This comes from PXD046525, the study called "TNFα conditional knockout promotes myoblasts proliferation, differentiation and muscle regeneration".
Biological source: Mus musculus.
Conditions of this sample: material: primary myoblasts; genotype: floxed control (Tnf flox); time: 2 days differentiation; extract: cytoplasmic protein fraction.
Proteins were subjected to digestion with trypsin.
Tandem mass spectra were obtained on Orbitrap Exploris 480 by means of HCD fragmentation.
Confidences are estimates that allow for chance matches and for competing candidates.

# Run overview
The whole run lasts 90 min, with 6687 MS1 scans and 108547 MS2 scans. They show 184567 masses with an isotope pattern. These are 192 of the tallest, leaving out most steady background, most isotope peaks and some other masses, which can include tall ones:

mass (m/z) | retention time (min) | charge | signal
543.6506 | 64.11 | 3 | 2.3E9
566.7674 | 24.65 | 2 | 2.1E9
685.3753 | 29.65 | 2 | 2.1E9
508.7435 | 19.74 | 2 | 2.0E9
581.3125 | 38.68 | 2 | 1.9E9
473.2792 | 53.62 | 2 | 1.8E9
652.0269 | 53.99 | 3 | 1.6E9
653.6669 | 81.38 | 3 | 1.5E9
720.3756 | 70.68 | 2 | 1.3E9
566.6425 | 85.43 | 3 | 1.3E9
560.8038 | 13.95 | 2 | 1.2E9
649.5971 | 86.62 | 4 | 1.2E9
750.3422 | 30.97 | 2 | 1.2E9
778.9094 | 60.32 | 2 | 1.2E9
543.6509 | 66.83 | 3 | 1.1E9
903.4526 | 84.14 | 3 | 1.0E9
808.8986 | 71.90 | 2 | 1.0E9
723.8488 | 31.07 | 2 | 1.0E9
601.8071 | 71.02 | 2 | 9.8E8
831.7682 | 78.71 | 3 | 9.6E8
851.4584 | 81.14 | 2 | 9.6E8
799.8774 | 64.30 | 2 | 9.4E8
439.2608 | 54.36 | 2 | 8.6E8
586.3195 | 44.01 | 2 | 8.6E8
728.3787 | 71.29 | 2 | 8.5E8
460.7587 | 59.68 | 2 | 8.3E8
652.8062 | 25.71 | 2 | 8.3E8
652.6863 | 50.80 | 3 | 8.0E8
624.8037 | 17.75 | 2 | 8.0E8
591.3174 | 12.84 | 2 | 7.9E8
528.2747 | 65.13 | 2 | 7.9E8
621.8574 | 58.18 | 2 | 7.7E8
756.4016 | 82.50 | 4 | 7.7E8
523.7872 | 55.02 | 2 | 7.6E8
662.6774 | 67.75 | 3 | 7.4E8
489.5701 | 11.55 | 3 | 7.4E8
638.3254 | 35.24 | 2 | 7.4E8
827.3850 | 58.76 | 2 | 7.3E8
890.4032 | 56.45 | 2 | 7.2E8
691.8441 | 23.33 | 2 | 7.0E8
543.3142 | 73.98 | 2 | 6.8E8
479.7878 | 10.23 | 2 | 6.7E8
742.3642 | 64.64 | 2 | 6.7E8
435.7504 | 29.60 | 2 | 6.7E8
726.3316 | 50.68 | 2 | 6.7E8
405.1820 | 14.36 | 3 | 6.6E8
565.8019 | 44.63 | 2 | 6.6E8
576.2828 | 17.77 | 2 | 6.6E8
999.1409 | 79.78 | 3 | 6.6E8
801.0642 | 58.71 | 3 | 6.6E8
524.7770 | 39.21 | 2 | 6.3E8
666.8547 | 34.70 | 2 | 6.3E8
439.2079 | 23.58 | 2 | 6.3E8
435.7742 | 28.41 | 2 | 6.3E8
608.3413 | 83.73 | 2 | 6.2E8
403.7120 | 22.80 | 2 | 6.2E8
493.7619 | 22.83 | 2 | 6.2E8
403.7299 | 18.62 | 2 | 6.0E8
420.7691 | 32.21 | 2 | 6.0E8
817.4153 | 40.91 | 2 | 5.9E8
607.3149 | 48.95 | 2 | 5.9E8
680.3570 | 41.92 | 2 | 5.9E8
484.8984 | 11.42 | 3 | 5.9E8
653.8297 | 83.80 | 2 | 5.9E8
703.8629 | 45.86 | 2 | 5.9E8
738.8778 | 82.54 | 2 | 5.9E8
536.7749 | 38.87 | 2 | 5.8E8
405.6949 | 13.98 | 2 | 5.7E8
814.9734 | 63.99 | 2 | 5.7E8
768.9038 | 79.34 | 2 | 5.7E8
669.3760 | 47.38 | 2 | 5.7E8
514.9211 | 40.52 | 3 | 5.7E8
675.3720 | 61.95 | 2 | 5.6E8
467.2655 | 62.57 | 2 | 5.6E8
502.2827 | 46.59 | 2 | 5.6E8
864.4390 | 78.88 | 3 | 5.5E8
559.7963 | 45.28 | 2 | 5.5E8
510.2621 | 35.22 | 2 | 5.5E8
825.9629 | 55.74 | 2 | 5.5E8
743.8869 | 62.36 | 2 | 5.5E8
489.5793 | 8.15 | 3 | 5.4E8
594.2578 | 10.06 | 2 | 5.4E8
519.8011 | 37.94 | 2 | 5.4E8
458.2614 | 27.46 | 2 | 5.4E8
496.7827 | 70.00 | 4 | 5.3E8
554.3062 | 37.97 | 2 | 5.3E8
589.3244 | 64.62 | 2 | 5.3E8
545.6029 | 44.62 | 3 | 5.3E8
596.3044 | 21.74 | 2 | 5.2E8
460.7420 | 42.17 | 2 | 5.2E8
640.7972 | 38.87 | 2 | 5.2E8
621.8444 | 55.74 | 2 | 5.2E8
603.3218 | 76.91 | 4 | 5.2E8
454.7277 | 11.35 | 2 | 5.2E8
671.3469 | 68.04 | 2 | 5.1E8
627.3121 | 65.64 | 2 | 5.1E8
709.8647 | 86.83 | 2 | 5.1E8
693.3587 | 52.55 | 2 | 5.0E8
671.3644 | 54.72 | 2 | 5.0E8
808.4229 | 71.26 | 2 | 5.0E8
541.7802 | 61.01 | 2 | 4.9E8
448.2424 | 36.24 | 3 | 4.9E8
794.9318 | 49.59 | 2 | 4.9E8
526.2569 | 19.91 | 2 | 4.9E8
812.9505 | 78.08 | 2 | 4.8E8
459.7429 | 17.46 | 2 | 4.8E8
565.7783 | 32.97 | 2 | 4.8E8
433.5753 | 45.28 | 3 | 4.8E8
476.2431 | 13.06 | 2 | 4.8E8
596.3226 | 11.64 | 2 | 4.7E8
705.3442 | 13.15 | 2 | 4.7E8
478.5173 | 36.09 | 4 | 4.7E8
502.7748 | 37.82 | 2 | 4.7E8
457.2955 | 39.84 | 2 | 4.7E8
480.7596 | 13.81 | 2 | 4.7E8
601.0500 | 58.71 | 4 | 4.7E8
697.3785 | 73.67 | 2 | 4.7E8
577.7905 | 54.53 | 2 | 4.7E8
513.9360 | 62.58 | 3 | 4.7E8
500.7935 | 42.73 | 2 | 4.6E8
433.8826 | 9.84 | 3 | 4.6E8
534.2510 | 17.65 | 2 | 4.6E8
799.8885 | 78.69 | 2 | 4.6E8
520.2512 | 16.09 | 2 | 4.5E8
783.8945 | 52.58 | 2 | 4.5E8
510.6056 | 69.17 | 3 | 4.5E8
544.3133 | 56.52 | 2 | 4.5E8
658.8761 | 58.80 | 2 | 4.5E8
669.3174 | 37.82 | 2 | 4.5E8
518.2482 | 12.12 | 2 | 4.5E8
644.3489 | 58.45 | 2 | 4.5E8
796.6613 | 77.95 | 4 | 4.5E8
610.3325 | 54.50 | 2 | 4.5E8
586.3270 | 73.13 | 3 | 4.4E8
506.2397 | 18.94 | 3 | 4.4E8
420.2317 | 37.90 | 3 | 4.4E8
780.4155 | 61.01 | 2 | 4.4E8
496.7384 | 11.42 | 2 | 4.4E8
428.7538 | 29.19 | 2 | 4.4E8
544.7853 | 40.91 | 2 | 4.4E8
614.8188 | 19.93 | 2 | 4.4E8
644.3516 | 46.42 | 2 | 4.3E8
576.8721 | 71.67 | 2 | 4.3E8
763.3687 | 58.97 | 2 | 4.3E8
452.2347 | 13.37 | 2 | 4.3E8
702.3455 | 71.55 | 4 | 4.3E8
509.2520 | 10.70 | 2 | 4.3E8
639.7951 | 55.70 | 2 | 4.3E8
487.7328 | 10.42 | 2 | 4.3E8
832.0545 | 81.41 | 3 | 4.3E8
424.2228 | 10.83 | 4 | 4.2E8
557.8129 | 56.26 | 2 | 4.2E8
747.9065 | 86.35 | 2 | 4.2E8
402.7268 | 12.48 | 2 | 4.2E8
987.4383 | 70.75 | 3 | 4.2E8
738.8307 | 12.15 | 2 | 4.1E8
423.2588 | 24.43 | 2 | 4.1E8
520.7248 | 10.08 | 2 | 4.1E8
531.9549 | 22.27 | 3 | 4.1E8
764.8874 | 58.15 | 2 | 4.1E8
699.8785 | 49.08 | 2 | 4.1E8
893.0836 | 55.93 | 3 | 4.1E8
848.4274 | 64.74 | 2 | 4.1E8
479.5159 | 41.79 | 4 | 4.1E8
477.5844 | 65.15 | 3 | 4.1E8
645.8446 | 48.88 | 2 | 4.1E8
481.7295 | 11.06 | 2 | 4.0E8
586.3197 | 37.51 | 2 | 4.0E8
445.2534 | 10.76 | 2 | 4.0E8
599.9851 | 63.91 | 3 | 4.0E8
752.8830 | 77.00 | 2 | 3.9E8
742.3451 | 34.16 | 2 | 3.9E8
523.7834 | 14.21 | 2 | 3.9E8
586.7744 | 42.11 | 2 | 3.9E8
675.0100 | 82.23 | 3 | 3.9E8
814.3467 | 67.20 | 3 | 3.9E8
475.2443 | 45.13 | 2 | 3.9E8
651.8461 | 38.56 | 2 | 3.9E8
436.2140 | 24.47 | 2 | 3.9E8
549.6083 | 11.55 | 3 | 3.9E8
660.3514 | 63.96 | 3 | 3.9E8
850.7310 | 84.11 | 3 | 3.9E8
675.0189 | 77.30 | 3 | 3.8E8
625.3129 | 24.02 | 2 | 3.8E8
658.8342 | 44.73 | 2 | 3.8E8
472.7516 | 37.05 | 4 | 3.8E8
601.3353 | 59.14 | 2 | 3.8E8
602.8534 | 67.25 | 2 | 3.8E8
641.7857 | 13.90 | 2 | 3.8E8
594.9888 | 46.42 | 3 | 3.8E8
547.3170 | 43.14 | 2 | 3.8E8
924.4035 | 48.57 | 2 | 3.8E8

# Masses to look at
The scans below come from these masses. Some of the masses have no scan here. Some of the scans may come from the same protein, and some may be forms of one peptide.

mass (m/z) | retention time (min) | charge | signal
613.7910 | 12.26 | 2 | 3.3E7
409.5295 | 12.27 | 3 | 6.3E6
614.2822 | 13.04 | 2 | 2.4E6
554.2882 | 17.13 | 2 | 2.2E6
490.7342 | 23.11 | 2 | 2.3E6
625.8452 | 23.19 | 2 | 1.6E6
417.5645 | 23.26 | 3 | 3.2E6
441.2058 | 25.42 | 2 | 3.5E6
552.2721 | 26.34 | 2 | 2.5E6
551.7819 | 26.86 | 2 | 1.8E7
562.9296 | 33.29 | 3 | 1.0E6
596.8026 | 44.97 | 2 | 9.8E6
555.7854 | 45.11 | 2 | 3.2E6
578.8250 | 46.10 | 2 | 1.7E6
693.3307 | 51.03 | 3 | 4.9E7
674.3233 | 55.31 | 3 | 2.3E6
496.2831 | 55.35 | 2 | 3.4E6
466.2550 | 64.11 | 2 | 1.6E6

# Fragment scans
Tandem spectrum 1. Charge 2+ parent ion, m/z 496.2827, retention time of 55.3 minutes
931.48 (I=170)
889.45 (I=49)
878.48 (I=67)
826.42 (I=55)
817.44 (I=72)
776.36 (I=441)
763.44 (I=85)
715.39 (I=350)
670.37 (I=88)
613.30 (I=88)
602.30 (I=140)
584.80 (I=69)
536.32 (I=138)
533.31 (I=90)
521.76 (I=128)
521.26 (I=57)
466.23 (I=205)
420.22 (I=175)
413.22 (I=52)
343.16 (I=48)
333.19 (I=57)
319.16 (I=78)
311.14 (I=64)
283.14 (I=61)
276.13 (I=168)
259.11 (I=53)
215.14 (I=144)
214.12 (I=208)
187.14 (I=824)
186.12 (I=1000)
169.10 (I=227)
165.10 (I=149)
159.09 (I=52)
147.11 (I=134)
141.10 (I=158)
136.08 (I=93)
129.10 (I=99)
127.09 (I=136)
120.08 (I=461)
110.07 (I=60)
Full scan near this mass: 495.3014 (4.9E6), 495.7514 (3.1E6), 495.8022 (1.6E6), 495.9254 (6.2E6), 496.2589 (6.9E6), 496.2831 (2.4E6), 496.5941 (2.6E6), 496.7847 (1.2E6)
Peptide matches:
1. LDNIFLTR [fairly high]
From: Zinc phosphodiesterase ELAC protein 2 (Elac2, Q80Y81)
Peak assignments:
immonium F: 120.08
y4: 536.32
y6: 763.44
b7: 817.44
y7: 878.48
b3: 343.16
Likely also present: NVNVQNFHISWK/3 at m/z 495.93, with y1 147.11, b2 214.12, y2 333.19, y3 420.22, y4 533.31, y5 670.37, y7 931.48

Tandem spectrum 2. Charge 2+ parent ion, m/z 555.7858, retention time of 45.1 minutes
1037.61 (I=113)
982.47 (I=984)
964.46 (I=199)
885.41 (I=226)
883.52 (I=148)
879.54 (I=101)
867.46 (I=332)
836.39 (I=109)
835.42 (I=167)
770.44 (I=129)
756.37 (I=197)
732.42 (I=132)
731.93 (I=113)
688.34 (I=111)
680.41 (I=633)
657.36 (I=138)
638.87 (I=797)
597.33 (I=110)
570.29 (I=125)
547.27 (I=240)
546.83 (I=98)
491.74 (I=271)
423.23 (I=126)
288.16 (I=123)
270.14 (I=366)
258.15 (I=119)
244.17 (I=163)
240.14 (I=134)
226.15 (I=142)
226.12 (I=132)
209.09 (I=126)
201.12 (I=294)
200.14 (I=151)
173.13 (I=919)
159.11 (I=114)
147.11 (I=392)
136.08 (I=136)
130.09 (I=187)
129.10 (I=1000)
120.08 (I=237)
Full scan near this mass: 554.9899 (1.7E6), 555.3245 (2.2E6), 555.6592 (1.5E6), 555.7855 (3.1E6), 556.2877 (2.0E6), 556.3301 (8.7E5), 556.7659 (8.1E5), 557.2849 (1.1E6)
Peptide matches:
1. KPEWFFEK [high]
From: Glutathione S-transferase omega-1 (Gsto1, O09131)
Peak assignments:
y1-H2O: 129.10
y7: 982.47
y1: 147.11
y7++: 491.74
prec-NH3++: 547.27
immonium F: 120.08
y6: 885.41
b7: 964.46
y5: 756.37
y1-NH3: 130.09
b6: 835.42
b2: 226.15
y3: 423.23
y4: 570.29
y2-H2O: 258.15
b5: 688.34

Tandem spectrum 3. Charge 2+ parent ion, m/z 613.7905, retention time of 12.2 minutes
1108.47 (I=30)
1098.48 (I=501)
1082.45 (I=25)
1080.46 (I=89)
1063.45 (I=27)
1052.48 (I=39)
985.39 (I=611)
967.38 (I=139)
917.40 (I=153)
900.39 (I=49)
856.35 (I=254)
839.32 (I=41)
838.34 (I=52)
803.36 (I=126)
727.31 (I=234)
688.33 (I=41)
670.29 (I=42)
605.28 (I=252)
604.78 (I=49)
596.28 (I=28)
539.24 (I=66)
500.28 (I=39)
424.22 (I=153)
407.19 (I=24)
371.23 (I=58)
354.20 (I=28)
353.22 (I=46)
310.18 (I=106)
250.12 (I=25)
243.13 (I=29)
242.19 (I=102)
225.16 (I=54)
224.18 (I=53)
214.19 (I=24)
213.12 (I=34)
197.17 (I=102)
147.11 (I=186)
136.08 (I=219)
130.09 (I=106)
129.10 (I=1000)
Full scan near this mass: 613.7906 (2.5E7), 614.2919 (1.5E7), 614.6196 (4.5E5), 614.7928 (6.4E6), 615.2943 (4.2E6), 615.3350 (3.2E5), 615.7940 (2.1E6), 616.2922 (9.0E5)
Peptide matches:
1. KLEEGMDNYK [high]
From: Glutathione S-transferase omega-1 (Gsto1, O09131)
Peak assignments:
y1-H2O: 129.10
y8: 985.39
y9: 1098.48
y7: 856.35
prec-NH3++: 605.28
y6: 727.31
immonium Y: 136.08
y1: 147.11
y3: 424.22
b8: 917.40
y8-H2O: 967.38
b7: 803.36
y1-NH3: 130.09
y2: 310.18
b2: 242.19
b9: 1080.46
y4: 539.24
b3: 371.23
b2-NH3: 225.16
b2-H2O: 224.18
y7-H2O: 838.34
b8-NH3: 900.39
prec-H2O++: 604.78
b3-H2O: 353.22
y5: 670.29
y7-NH3: 839.32
b6: 688.33
a9: 1052.48
internal-LE: 243.13
b3-NH3: 354.20
b9-NH3: 1063.45
a2: 214.19
y3-NH3: 407.19

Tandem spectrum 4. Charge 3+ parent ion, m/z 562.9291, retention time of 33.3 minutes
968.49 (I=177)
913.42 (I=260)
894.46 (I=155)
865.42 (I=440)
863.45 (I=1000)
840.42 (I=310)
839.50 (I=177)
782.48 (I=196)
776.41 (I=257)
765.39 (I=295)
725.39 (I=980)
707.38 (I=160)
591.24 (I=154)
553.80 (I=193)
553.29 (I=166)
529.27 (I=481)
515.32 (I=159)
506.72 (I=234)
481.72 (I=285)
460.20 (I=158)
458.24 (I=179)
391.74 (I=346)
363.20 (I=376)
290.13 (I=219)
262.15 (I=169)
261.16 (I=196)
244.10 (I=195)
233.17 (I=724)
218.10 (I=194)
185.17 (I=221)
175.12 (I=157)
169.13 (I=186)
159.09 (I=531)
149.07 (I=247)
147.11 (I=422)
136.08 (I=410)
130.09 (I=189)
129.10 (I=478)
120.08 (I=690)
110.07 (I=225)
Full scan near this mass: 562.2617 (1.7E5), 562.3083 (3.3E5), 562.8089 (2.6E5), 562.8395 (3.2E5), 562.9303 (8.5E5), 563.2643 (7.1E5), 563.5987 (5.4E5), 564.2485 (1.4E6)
Peptide matches:
1. WMAAMQQDPVASSHK [high]
From: Glutathione S-transferase omega-1 (Gsto1, O09131)
Peak assignments:
y7: 725.39
immonium W: 159.09
y5: 529.27
y1-H2O: 129.10
y1: 147.11
y7++: 363.20
y8: 840.42
immonium H: 110.07
a2: 290.13
y1-NH3: 130.09
y4: 458.24
y9: 968.49
y7-H2O: 707.38
b4: 460.20
b5: 591.24

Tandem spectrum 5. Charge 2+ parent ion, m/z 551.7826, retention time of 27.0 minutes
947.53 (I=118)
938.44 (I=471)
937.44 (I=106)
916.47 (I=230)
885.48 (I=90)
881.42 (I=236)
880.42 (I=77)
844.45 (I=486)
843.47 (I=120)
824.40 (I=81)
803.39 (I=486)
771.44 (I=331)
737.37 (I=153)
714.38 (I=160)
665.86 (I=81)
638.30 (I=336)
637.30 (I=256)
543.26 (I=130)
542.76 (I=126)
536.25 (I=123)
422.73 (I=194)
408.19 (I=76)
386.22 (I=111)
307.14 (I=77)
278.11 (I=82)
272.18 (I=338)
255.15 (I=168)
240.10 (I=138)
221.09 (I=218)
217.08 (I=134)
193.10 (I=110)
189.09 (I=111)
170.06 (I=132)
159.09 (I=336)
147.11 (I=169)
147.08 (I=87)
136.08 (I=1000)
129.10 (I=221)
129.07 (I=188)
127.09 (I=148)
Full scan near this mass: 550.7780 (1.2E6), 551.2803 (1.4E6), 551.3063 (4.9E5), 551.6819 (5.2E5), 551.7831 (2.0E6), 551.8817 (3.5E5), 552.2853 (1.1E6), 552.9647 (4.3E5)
Peptide matches:
1. WLNENAVEK [high]
From: Adenosylhomocysteinase (Ahcy, P50247)
Peak assignments:
y7: 803.39
b8-H2O: 938.44
a2: 272.18
immonium W: 159.09
y8: 916.47
y1-H2O: 129.10
y1: 147.11
b4: 543.26
a3: 386.22

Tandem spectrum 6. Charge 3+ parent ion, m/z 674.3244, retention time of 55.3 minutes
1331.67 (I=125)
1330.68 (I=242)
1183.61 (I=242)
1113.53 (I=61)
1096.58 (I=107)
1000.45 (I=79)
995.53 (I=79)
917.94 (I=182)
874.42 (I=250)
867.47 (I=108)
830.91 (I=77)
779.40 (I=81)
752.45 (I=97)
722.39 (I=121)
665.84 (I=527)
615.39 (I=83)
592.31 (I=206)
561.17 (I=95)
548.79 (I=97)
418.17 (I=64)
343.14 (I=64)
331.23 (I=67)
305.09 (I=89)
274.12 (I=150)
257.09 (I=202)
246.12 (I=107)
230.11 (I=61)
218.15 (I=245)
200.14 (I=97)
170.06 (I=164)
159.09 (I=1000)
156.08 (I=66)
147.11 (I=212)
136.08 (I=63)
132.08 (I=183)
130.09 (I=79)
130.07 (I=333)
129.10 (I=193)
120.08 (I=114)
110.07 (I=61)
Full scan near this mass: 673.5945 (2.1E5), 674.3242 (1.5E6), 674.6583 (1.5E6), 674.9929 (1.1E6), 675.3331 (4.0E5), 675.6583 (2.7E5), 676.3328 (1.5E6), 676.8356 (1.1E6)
Peptide matches:
1. WSSCNIFSTQDHAAAAIAK [high]
From: Adenosylhomocysteinase (Ahcy, P50247)
Peak assignments:
immonium W: 159.09
y13++: 665.84
y17++: 874.42
y2: 218.15
y12: 1183.61
y13: 1330.68
y1: 147.11
y12++: 592.31
y1-H2O: 129.10
y18++: 917.94
b2: 274.12
y14++: 722.39
immonium F: 120.08
y9: 867.47
y11: 1096.58
a2: 246.12
y2-H2O: 200.14
y11++: 548.79
y8: 752.45
b5-NH3: 561.17
internal-SCN: 305.09
y7: 615.39
y15++: 779.40
y10: 995.53
y1-NH3: 130.09
y16++: 830.91
y3: 331.23
b3-H2O: 343.14
immonium H: 110.07
internal-TQ: 230.11

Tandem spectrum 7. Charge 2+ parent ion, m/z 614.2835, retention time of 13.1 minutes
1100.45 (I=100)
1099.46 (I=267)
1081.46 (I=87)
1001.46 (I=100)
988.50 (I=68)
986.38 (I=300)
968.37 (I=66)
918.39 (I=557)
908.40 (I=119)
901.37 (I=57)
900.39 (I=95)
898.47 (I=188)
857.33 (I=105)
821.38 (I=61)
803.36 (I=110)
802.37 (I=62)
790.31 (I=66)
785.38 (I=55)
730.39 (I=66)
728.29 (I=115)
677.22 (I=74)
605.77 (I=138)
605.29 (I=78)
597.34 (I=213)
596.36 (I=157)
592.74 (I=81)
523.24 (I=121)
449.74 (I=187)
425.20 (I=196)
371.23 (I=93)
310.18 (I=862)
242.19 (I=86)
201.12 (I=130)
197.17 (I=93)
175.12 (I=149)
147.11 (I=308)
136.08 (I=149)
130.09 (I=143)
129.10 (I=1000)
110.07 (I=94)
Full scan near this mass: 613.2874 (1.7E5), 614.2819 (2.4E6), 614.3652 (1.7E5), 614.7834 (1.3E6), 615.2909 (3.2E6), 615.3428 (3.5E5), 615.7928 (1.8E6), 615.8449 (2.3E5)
Compared with scan 3, the neutral mass is about 0.99 Da heavier. The peaks in common include that scan's b2, b3, b7, y1 and y2. Shifted by that mass: that scan's b8 to 918.39, b9 to 1081.46, y3 to 425.20, y6 to 728.29, y7 to 857.33.
Peptide matches:
1. KLEEGMDN(deam)YK [high]
From: Glutathione S-transferase omega-1 (Gsto1, O09131)
Peak assignments:
y1-H2O: 129.10
y2: 310.18
b8: 918.39
y1: 147.11
y8: 986.38
y9: 1099.46
y3: 425.20
immonium Y: 136.08
y1-NH3: 130.09
prec-NH3++: 605.77
y6: 728.29
b7: 803.36
y7: 857.33
b3: 371.23
b9: 1081.46
b2: 242.19
y8-H2O: 968.37

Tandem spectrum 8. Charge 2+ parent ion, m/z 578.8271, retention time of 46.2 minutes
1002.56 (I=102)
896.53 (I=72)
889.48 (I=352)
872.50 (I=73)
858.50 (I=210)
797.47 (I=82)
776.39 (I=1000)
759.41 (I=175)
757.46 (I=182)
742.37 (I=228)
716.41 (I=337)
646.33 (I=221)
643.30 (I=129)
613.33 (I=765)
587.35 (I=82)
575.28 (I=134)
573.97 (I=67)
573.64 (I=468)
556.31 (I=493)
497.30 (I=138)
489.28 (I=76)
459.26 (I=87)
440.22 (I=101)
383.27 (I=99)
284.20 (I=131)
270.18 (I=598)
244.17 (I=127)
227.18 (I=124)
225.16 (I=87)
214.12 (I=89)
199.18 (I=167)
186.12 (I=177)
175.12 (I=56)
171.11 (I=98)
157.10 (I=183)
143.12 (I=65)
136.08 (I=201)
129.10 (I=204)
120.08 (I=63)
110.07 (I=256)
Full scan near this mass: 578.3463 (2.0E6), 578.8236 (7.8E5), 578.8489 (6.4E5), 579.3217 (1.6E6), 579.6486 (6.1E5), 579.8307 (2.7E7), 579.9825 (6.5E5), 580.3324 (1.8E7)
Peptide matches:
1. YPVGVHFLPK [low]
From: Adenosylhomocysteinase (Ahcy, P50247), if the peptide is right
Peak assignments:
immonium H: 110.07
y1-H2O: 129.10
immonium Y: 136.08
y9++: 497.30
y2: 244.17
y7: 797.47
y8: 896.53
immonium F: 120.08
Likely also present: LRDEEVHTGLGELLR/3 at m/z 579.65, with y1 175.12, y5 587.35, b5 643.30, b6 742.37, y7 757.46, y8 858.50

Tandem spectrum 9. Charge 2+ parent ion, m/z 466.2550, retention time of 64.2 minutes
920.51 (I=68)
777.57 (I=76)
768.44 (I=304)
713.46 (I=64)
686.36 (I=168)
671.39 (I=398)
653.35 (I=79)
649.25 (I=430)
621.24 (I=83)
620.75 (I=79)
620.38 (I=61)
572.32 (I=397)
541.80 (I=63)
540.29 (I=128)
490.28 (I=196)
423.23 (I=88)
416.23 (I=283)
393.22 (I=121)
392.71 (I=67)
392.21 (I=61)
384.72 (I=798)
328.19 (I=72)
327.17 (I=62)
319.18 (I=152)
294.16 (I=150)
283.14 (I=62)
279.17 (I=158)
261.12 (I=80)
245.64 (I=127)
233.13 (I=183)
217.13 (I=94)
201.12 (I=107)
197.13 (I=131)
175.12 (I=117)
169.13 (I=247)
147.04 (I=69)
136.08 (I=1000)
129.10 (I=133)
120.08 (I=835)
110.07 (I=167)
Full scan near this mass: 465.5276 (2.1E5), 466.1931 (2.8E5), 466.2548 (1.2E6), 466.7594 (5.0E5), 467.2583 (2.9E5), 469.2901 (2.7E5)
Peptide matches:
1. YPVGVHFL [high]
From: Adenosylhomocysteinase (Ahcy, P50247)
Peak assignments:
immonium Y: 136.08
immonium F: 120.08
y7++: 384.72
y6: 671.39
y5: 572.32
y7: 768.44
y3: 416.23
internal-PV-CO: 169.13
internal-PVGVH: 490.28
a2: 233.13
immonium H: 110.07
y2: 279.17
internal-GVH: 294.16
internal-PV: 197.13
internal-VGVH: 393.22
b2: 261.12
b6: 653.35
b6++: 327.17

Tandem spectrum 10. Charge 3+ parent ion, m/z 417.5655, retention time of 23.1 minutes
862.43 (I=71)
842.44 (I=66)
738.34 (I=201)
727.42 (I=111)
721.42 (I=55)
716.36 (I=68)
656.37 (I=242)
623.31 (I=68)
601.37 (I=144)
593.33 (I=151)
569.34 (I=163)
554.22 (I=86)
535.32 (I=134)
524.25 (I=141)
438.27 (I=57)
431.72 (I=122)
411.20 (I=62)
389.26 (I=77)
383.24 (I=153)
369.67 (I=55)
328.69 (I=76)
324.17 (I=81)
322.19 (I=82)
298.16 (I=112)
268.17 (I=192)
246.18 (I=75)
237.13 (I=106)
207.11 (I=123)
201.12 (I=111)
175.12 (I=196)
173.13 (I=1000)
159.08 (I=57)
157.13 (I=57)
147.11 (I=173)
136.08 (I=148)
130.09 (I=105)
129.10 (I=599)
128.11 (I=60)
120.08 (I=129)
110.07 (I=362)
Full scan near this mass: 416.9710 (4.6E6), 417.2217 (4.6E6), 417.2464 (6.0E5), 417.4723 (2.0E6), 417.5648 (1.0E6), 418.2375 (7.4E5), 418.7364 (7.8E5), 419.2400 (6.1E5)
Peptide matches:
1. KLFPDDPYKK [fairly high]
From: Glutathione S-transferase omega-1 (Gsto1, O09131)
Peak assignments:
y1-H2O: 129.10
y4++: 268.17
y1: 147.11
immonium Y: 136.08
y4: 535.32
immonium F: 120.08
y7++: 431.72
y1-NH3: 130.09
b3: 389.26
y7: 862.43
b6: 716.36
y3: 438.27

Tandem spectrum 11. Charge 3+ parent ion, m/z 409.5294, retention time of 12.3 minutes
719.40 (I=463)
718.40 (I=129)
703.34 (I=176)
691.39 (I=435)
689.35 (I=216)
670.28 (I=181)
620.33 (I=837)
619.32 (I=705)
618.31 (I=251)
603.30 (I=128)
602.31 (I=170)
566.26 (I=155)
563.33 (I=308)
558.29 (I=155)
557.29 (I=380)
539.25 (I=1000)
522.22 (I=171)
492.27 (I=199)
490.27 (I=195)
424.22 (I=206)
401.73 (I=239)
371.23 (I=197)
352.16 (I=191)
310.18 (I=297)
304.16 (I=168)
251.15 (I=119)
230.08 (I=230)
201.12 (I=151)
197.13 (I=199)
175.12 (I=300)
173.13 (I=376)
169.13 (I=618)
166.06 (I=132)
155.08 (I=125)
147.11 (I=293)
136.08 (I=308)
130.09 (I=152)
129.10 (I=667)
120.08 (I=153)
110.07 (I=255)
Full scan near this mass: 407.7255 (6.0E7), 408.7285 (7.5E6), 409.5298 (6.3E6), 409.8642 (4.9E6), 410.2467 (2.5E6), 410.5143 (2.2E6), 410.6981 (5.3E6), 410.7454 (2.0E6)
Same neutral mass as scan 3, in a different charge state and at about the same time. Recurring here: that scan's b3, y1, y2, y3, y4 and y5.
Peptide matches:
1. KLEEGMDNYK [high]
From: Glutathione S-transferase omega-1 (Gsto1, O09131)
Peak assignments:
y4: 539.25
y1-H2O: 129.10
b5: 557.29
immonium Y: 136.08
y2: 310.18
y1: 147.11
y3: 424.22
b3: 371.23
y5: 670.28
y4-NH3: 522.22
y1-NH3: 130.09

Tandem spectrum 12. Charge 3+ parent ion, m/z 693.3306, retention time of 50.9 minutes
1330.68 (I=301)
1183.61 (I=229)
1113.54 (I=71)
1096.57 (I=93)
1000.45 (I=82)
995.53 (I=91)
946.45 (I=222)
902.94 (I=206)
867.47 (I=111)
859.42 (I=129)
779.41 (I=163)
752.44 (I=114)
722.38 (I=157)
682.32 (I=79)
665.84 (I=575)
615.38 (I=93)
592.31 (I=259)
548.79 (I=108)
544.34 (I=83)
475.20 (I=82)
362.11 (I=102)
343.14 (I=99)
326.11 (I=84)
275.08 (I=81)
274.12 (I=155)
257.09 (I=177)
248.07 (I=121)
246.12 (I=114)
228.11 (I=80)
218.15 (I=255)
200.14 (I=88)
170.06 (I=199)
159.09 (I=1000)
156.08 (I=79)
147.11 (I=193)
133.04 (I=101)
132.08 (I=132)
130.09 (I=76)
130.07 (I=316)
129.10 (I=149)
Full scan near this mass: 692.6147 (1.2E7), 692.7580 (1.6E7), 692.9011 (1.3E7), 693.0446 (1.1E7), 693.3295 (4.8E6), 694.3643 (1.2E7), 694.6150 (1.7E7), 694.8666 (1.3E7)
Compared with scan 6, the neutral mass is about 57.02 Da heavier. Shared peaks include scan 6's y11, y11++, y12, y12++, y13, y13++, y14++ and y15++. Shifted by that mass, divided by the ion's charge: that scan's y16++ to 859.42, y17++ to 902.94, y18++ to 946.45.
Peptide matches:
1. WSSC(cam)NIFSTQDHAAAAIAK [high]
From: Adenosylhomocysteinase (Ahcy, P50247)
Peak assignments:
immonium W: 159.09
y13++: 665.84
y13: 1330.68
y12++: 592.31
y2: 218.15
y12: 1183.61
y18++: 946.45
y17++: 902.94
y1: 147.11
y15++: 779.41
y14++: 722.38
b2: 274.12
y1-H2O: 129.10
y16++: 859.42
internal-SC(cam): 248.07
y8: 752.44
a2: 246.12
y9: 867.47
y11++: 548.79
internal-SC(cam)N: 362.11
immonium C(cam): 133.04
b3-H2O: 343.14
y7: 615.38
y11: 1096.57
y10: 995.53
y2-H2O: 200.14
y6: 544.34
internal-SC(cam)NI: 475.20
internal-C(cam)N: 275.08
y1-NH3: 130.09

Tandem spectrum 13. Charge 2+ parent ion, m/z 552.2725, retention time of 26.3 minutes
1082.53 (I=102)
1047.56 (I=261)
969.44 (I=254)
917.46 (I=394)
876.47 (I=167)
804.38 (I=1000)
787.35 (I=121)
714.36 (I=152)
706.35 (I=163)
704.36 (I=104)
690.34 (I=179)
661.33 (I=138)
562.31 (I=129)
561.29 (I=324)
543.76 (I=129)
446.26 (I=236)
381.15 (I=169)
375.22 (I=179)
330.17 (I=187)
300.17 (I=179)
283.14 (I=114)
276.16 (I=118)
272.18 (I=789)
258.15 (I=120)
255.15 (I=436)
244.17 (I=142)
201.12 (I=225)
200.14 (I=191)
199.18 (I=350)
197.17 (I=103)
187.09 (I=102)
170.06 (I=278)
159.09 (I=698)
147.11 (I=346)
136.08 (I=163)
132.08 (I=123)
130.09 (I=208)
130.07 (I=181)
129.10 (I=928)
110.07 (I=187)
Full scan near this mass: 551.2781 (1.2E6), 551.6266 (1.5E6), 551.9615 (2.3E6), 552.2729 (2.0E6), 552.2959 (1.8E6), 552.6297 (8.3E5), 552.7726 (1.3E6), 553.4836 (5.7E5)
Relative to scan 5, this peptide measures about 0.98 Da heavier. Shared peaks include scan 5's y1. Moved by the same mass: that scan's y7 to 804.38, y8 to 917.46.
Peptide matches:
1. WLNEN(deam)AVEK [high]
From: Adenosylhomocysteinase (Ahcy, P50247)
Peak assignments:
y7: 804.38
y1-H2O: 129.10
a2: 272.18
immonium W: 159.09
y8: 917.46
y1: 147.11
y5: 561.29
y4: 446.26
y1-NH3: 130.09
b2: 300.17
y6: 690.34
y3: 375.22
prec-NH3++: 543.76
y7-NH3: 787.35
y2-H2O: 258.15
y2: 276.16

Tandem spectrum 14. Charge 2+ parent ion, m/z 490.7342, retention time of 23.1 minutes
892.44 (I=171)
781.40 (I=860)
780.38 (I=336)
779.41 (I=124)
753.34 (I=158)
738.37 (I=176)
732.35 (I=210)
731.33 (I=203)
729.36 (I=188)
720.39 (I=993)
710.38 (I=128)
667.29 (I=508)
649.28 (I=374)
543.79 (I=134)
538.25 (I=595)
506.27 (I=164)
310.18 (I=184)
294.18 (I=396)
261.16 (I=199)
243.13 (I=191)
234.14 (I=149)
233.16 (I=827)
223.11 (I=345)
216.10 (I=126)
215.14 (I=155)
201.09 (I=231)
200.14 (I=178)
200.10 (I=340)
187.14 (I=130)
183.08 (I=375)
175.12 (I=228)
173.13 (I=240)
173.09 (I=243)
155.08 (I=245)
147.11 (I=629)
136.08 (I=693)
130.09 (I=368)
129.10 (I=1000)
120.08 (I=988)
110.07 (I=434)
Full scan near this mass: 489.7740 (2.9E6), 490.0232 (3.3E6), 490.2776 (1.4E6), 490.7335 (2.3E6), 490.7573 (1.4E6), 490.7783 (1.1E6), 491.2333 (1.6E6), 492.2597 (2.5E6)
Peptide matches:
1. EALEN(deam)EFK [fairly high]
From: Glutathione S-transferase omega-1 (Gsto1, O09131)
Peak assignments:
y1-H2O: 129.10
immonium F: 120.08
y1: 147.11
y4: 538.25
y5: 667.29
y2: 294.18
b2-H2O: 183.08
y5-H2O: 649.28
y1-NH3: 130.09
y6: 780.38
a2: 173.09
b2: 201.09

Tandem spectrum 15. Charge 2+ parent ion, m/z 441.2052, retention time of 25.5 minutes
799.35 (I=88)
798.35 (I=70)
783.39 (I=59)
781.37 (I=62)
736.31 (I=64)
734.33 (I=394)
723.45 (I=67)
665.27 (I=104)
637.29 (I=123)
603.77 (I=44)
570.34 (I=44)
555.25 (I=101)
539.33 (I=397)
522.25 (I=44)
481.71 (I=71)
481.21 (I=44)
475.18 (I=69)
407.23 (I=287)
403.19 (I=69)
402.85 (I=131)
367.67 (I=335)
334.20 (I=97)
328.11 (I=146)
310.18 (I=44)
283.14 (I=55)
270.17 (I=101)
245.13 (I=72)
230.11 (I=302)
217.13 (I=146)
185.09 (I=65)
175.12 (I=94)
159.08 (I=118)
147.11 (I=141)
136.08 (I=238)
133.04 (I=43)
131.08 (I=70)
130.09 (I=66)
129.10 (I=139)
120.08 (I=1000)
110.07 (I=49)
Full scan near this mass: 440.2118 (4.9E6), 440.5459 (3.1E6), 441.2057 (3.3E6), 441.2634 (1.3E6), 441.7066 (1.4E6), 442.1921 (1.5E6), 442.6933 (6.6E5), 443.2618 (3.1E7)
Peptide matches:
1. FPDDPYK [high]
From: Glutathione S-transferase omega-1 (Gsto1, O09131)
Peak assignments:
immonium F: 120.08
y6: 734.33
y6++: 367.67
y3: 407.23
immonium Y: 136.08
a2: 217.13
internal-PDD: 328.11
y1: 147.11
y1-H2O: 129.10
y5: 637.29
b2: 245.13
b4: 475.18
y1-NH3: 130.09
y2: 310.18

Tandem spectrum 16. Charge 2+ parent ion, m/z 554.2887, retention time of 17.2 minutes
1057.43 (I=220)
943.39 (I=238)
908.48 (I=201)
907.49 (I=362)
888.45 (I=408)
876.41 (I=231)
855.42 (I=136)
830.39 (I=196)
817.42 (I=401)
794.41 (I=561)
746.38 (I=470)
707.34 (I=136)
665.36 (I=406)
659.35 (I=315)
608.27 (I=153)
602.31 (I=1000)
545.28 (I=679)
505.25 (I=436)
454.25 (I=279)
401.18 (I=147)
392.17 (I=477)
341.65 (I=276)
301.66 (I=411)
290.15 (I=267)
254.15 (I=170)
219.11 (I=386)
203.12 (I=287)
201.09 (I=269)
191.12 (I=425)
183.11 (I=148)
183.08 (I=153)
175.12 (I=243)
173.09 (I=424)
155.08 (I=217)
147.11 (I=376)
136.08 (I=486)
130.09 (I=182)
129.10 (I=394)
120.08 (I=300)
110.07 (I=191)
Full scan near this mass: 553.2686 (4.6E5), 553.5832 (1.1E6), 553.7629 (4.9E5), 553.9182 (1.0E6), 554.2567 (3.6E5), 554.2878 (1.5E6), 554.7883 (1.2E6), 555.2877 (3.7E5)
Against scan 14, this peptide measures about 127.11 Da heavier. The peaks in common include that scan's b2 and y1. Shifted by that mass: that scan's y4 to 665.36 (y5 here), y5 to 794.41 (y6 here), y6 to 907.49 (y7 here).
Peptide matches:
1. EALENEFKK [high]
From: Glutathione S-transferase omega-1 (Gsto1, O09131)
Peak assignments:
prec-H2O++: 545.28
y6: 794.41
a2: 173.09
y5: 665.36
y1-H2O: 129.10
y1: 147.11
y7: 907.49
immonium F: 120.08
y7++: 454.25
b2: 201.09
y1-NH3: 130.09
b2-H2O: 183.08

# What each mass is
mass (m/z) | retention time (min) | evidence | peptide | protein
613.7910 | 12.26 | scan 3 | KLEEGMDNYK | Gsto1
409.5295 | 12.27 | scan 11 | KLEEGMDNYK | Gsto1
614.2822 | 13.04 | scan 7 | KLEEGMDN(deam)YK | Gsto1
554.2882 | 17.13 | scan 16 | EALENEFKK | Gsto1
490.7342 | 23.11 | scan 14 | EALEN(deam)EFK | Gsto1
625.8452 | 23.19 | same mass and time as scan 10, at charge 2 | KLFPDDPYKK | Gsto1
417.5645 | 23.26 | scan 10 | KLFPDDPYKK | Gsto1
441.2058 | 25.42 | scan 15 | FPDDPYK | Gsto1
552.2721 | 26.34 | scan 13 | WLNEN(deam)AVEK | Ahcy
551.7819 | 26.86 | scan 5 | WLNENAVEK | Ahcy
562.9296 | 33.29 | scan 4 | WMAAMQQDPVASSHK | Gsto1
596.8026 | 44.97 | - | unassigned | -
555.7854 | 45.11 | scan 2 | KPEWFFEK | Gsto1
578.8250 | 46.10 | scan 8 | YPVGVHFLPK (uncertain) | Ahcy, if the peptide is right
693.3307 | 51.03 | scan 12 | WSSC(cam)NIFSTQDHAAAAIAK | Ahcy
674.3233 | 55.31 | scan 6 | WSSCNIFSTQDHAAAAIAK | Ahcy
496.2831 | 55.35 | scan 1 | LDNIFLTR | Elac2
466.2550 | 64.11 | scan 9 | YPVGVHFL | Ahcy

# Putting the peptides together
- Scans 2, 3, 4, 7, 10, 11, 14, 15 and 16: 7 peptides of Glutathione S-transferase omega-1 (Gsto1, O09131). These scans cover residues 59-66, 101-110, 144-161 and 201-215 of its 240 residues.
- Scans 5, 6, 9, 12 and 13: 3 peptides of Adenosylhomocysteinase (Ahcy, P50247). These scans cover residues 76-94, 310-318 and 379-386 of its 432 residues. Scan 8 may belong here too.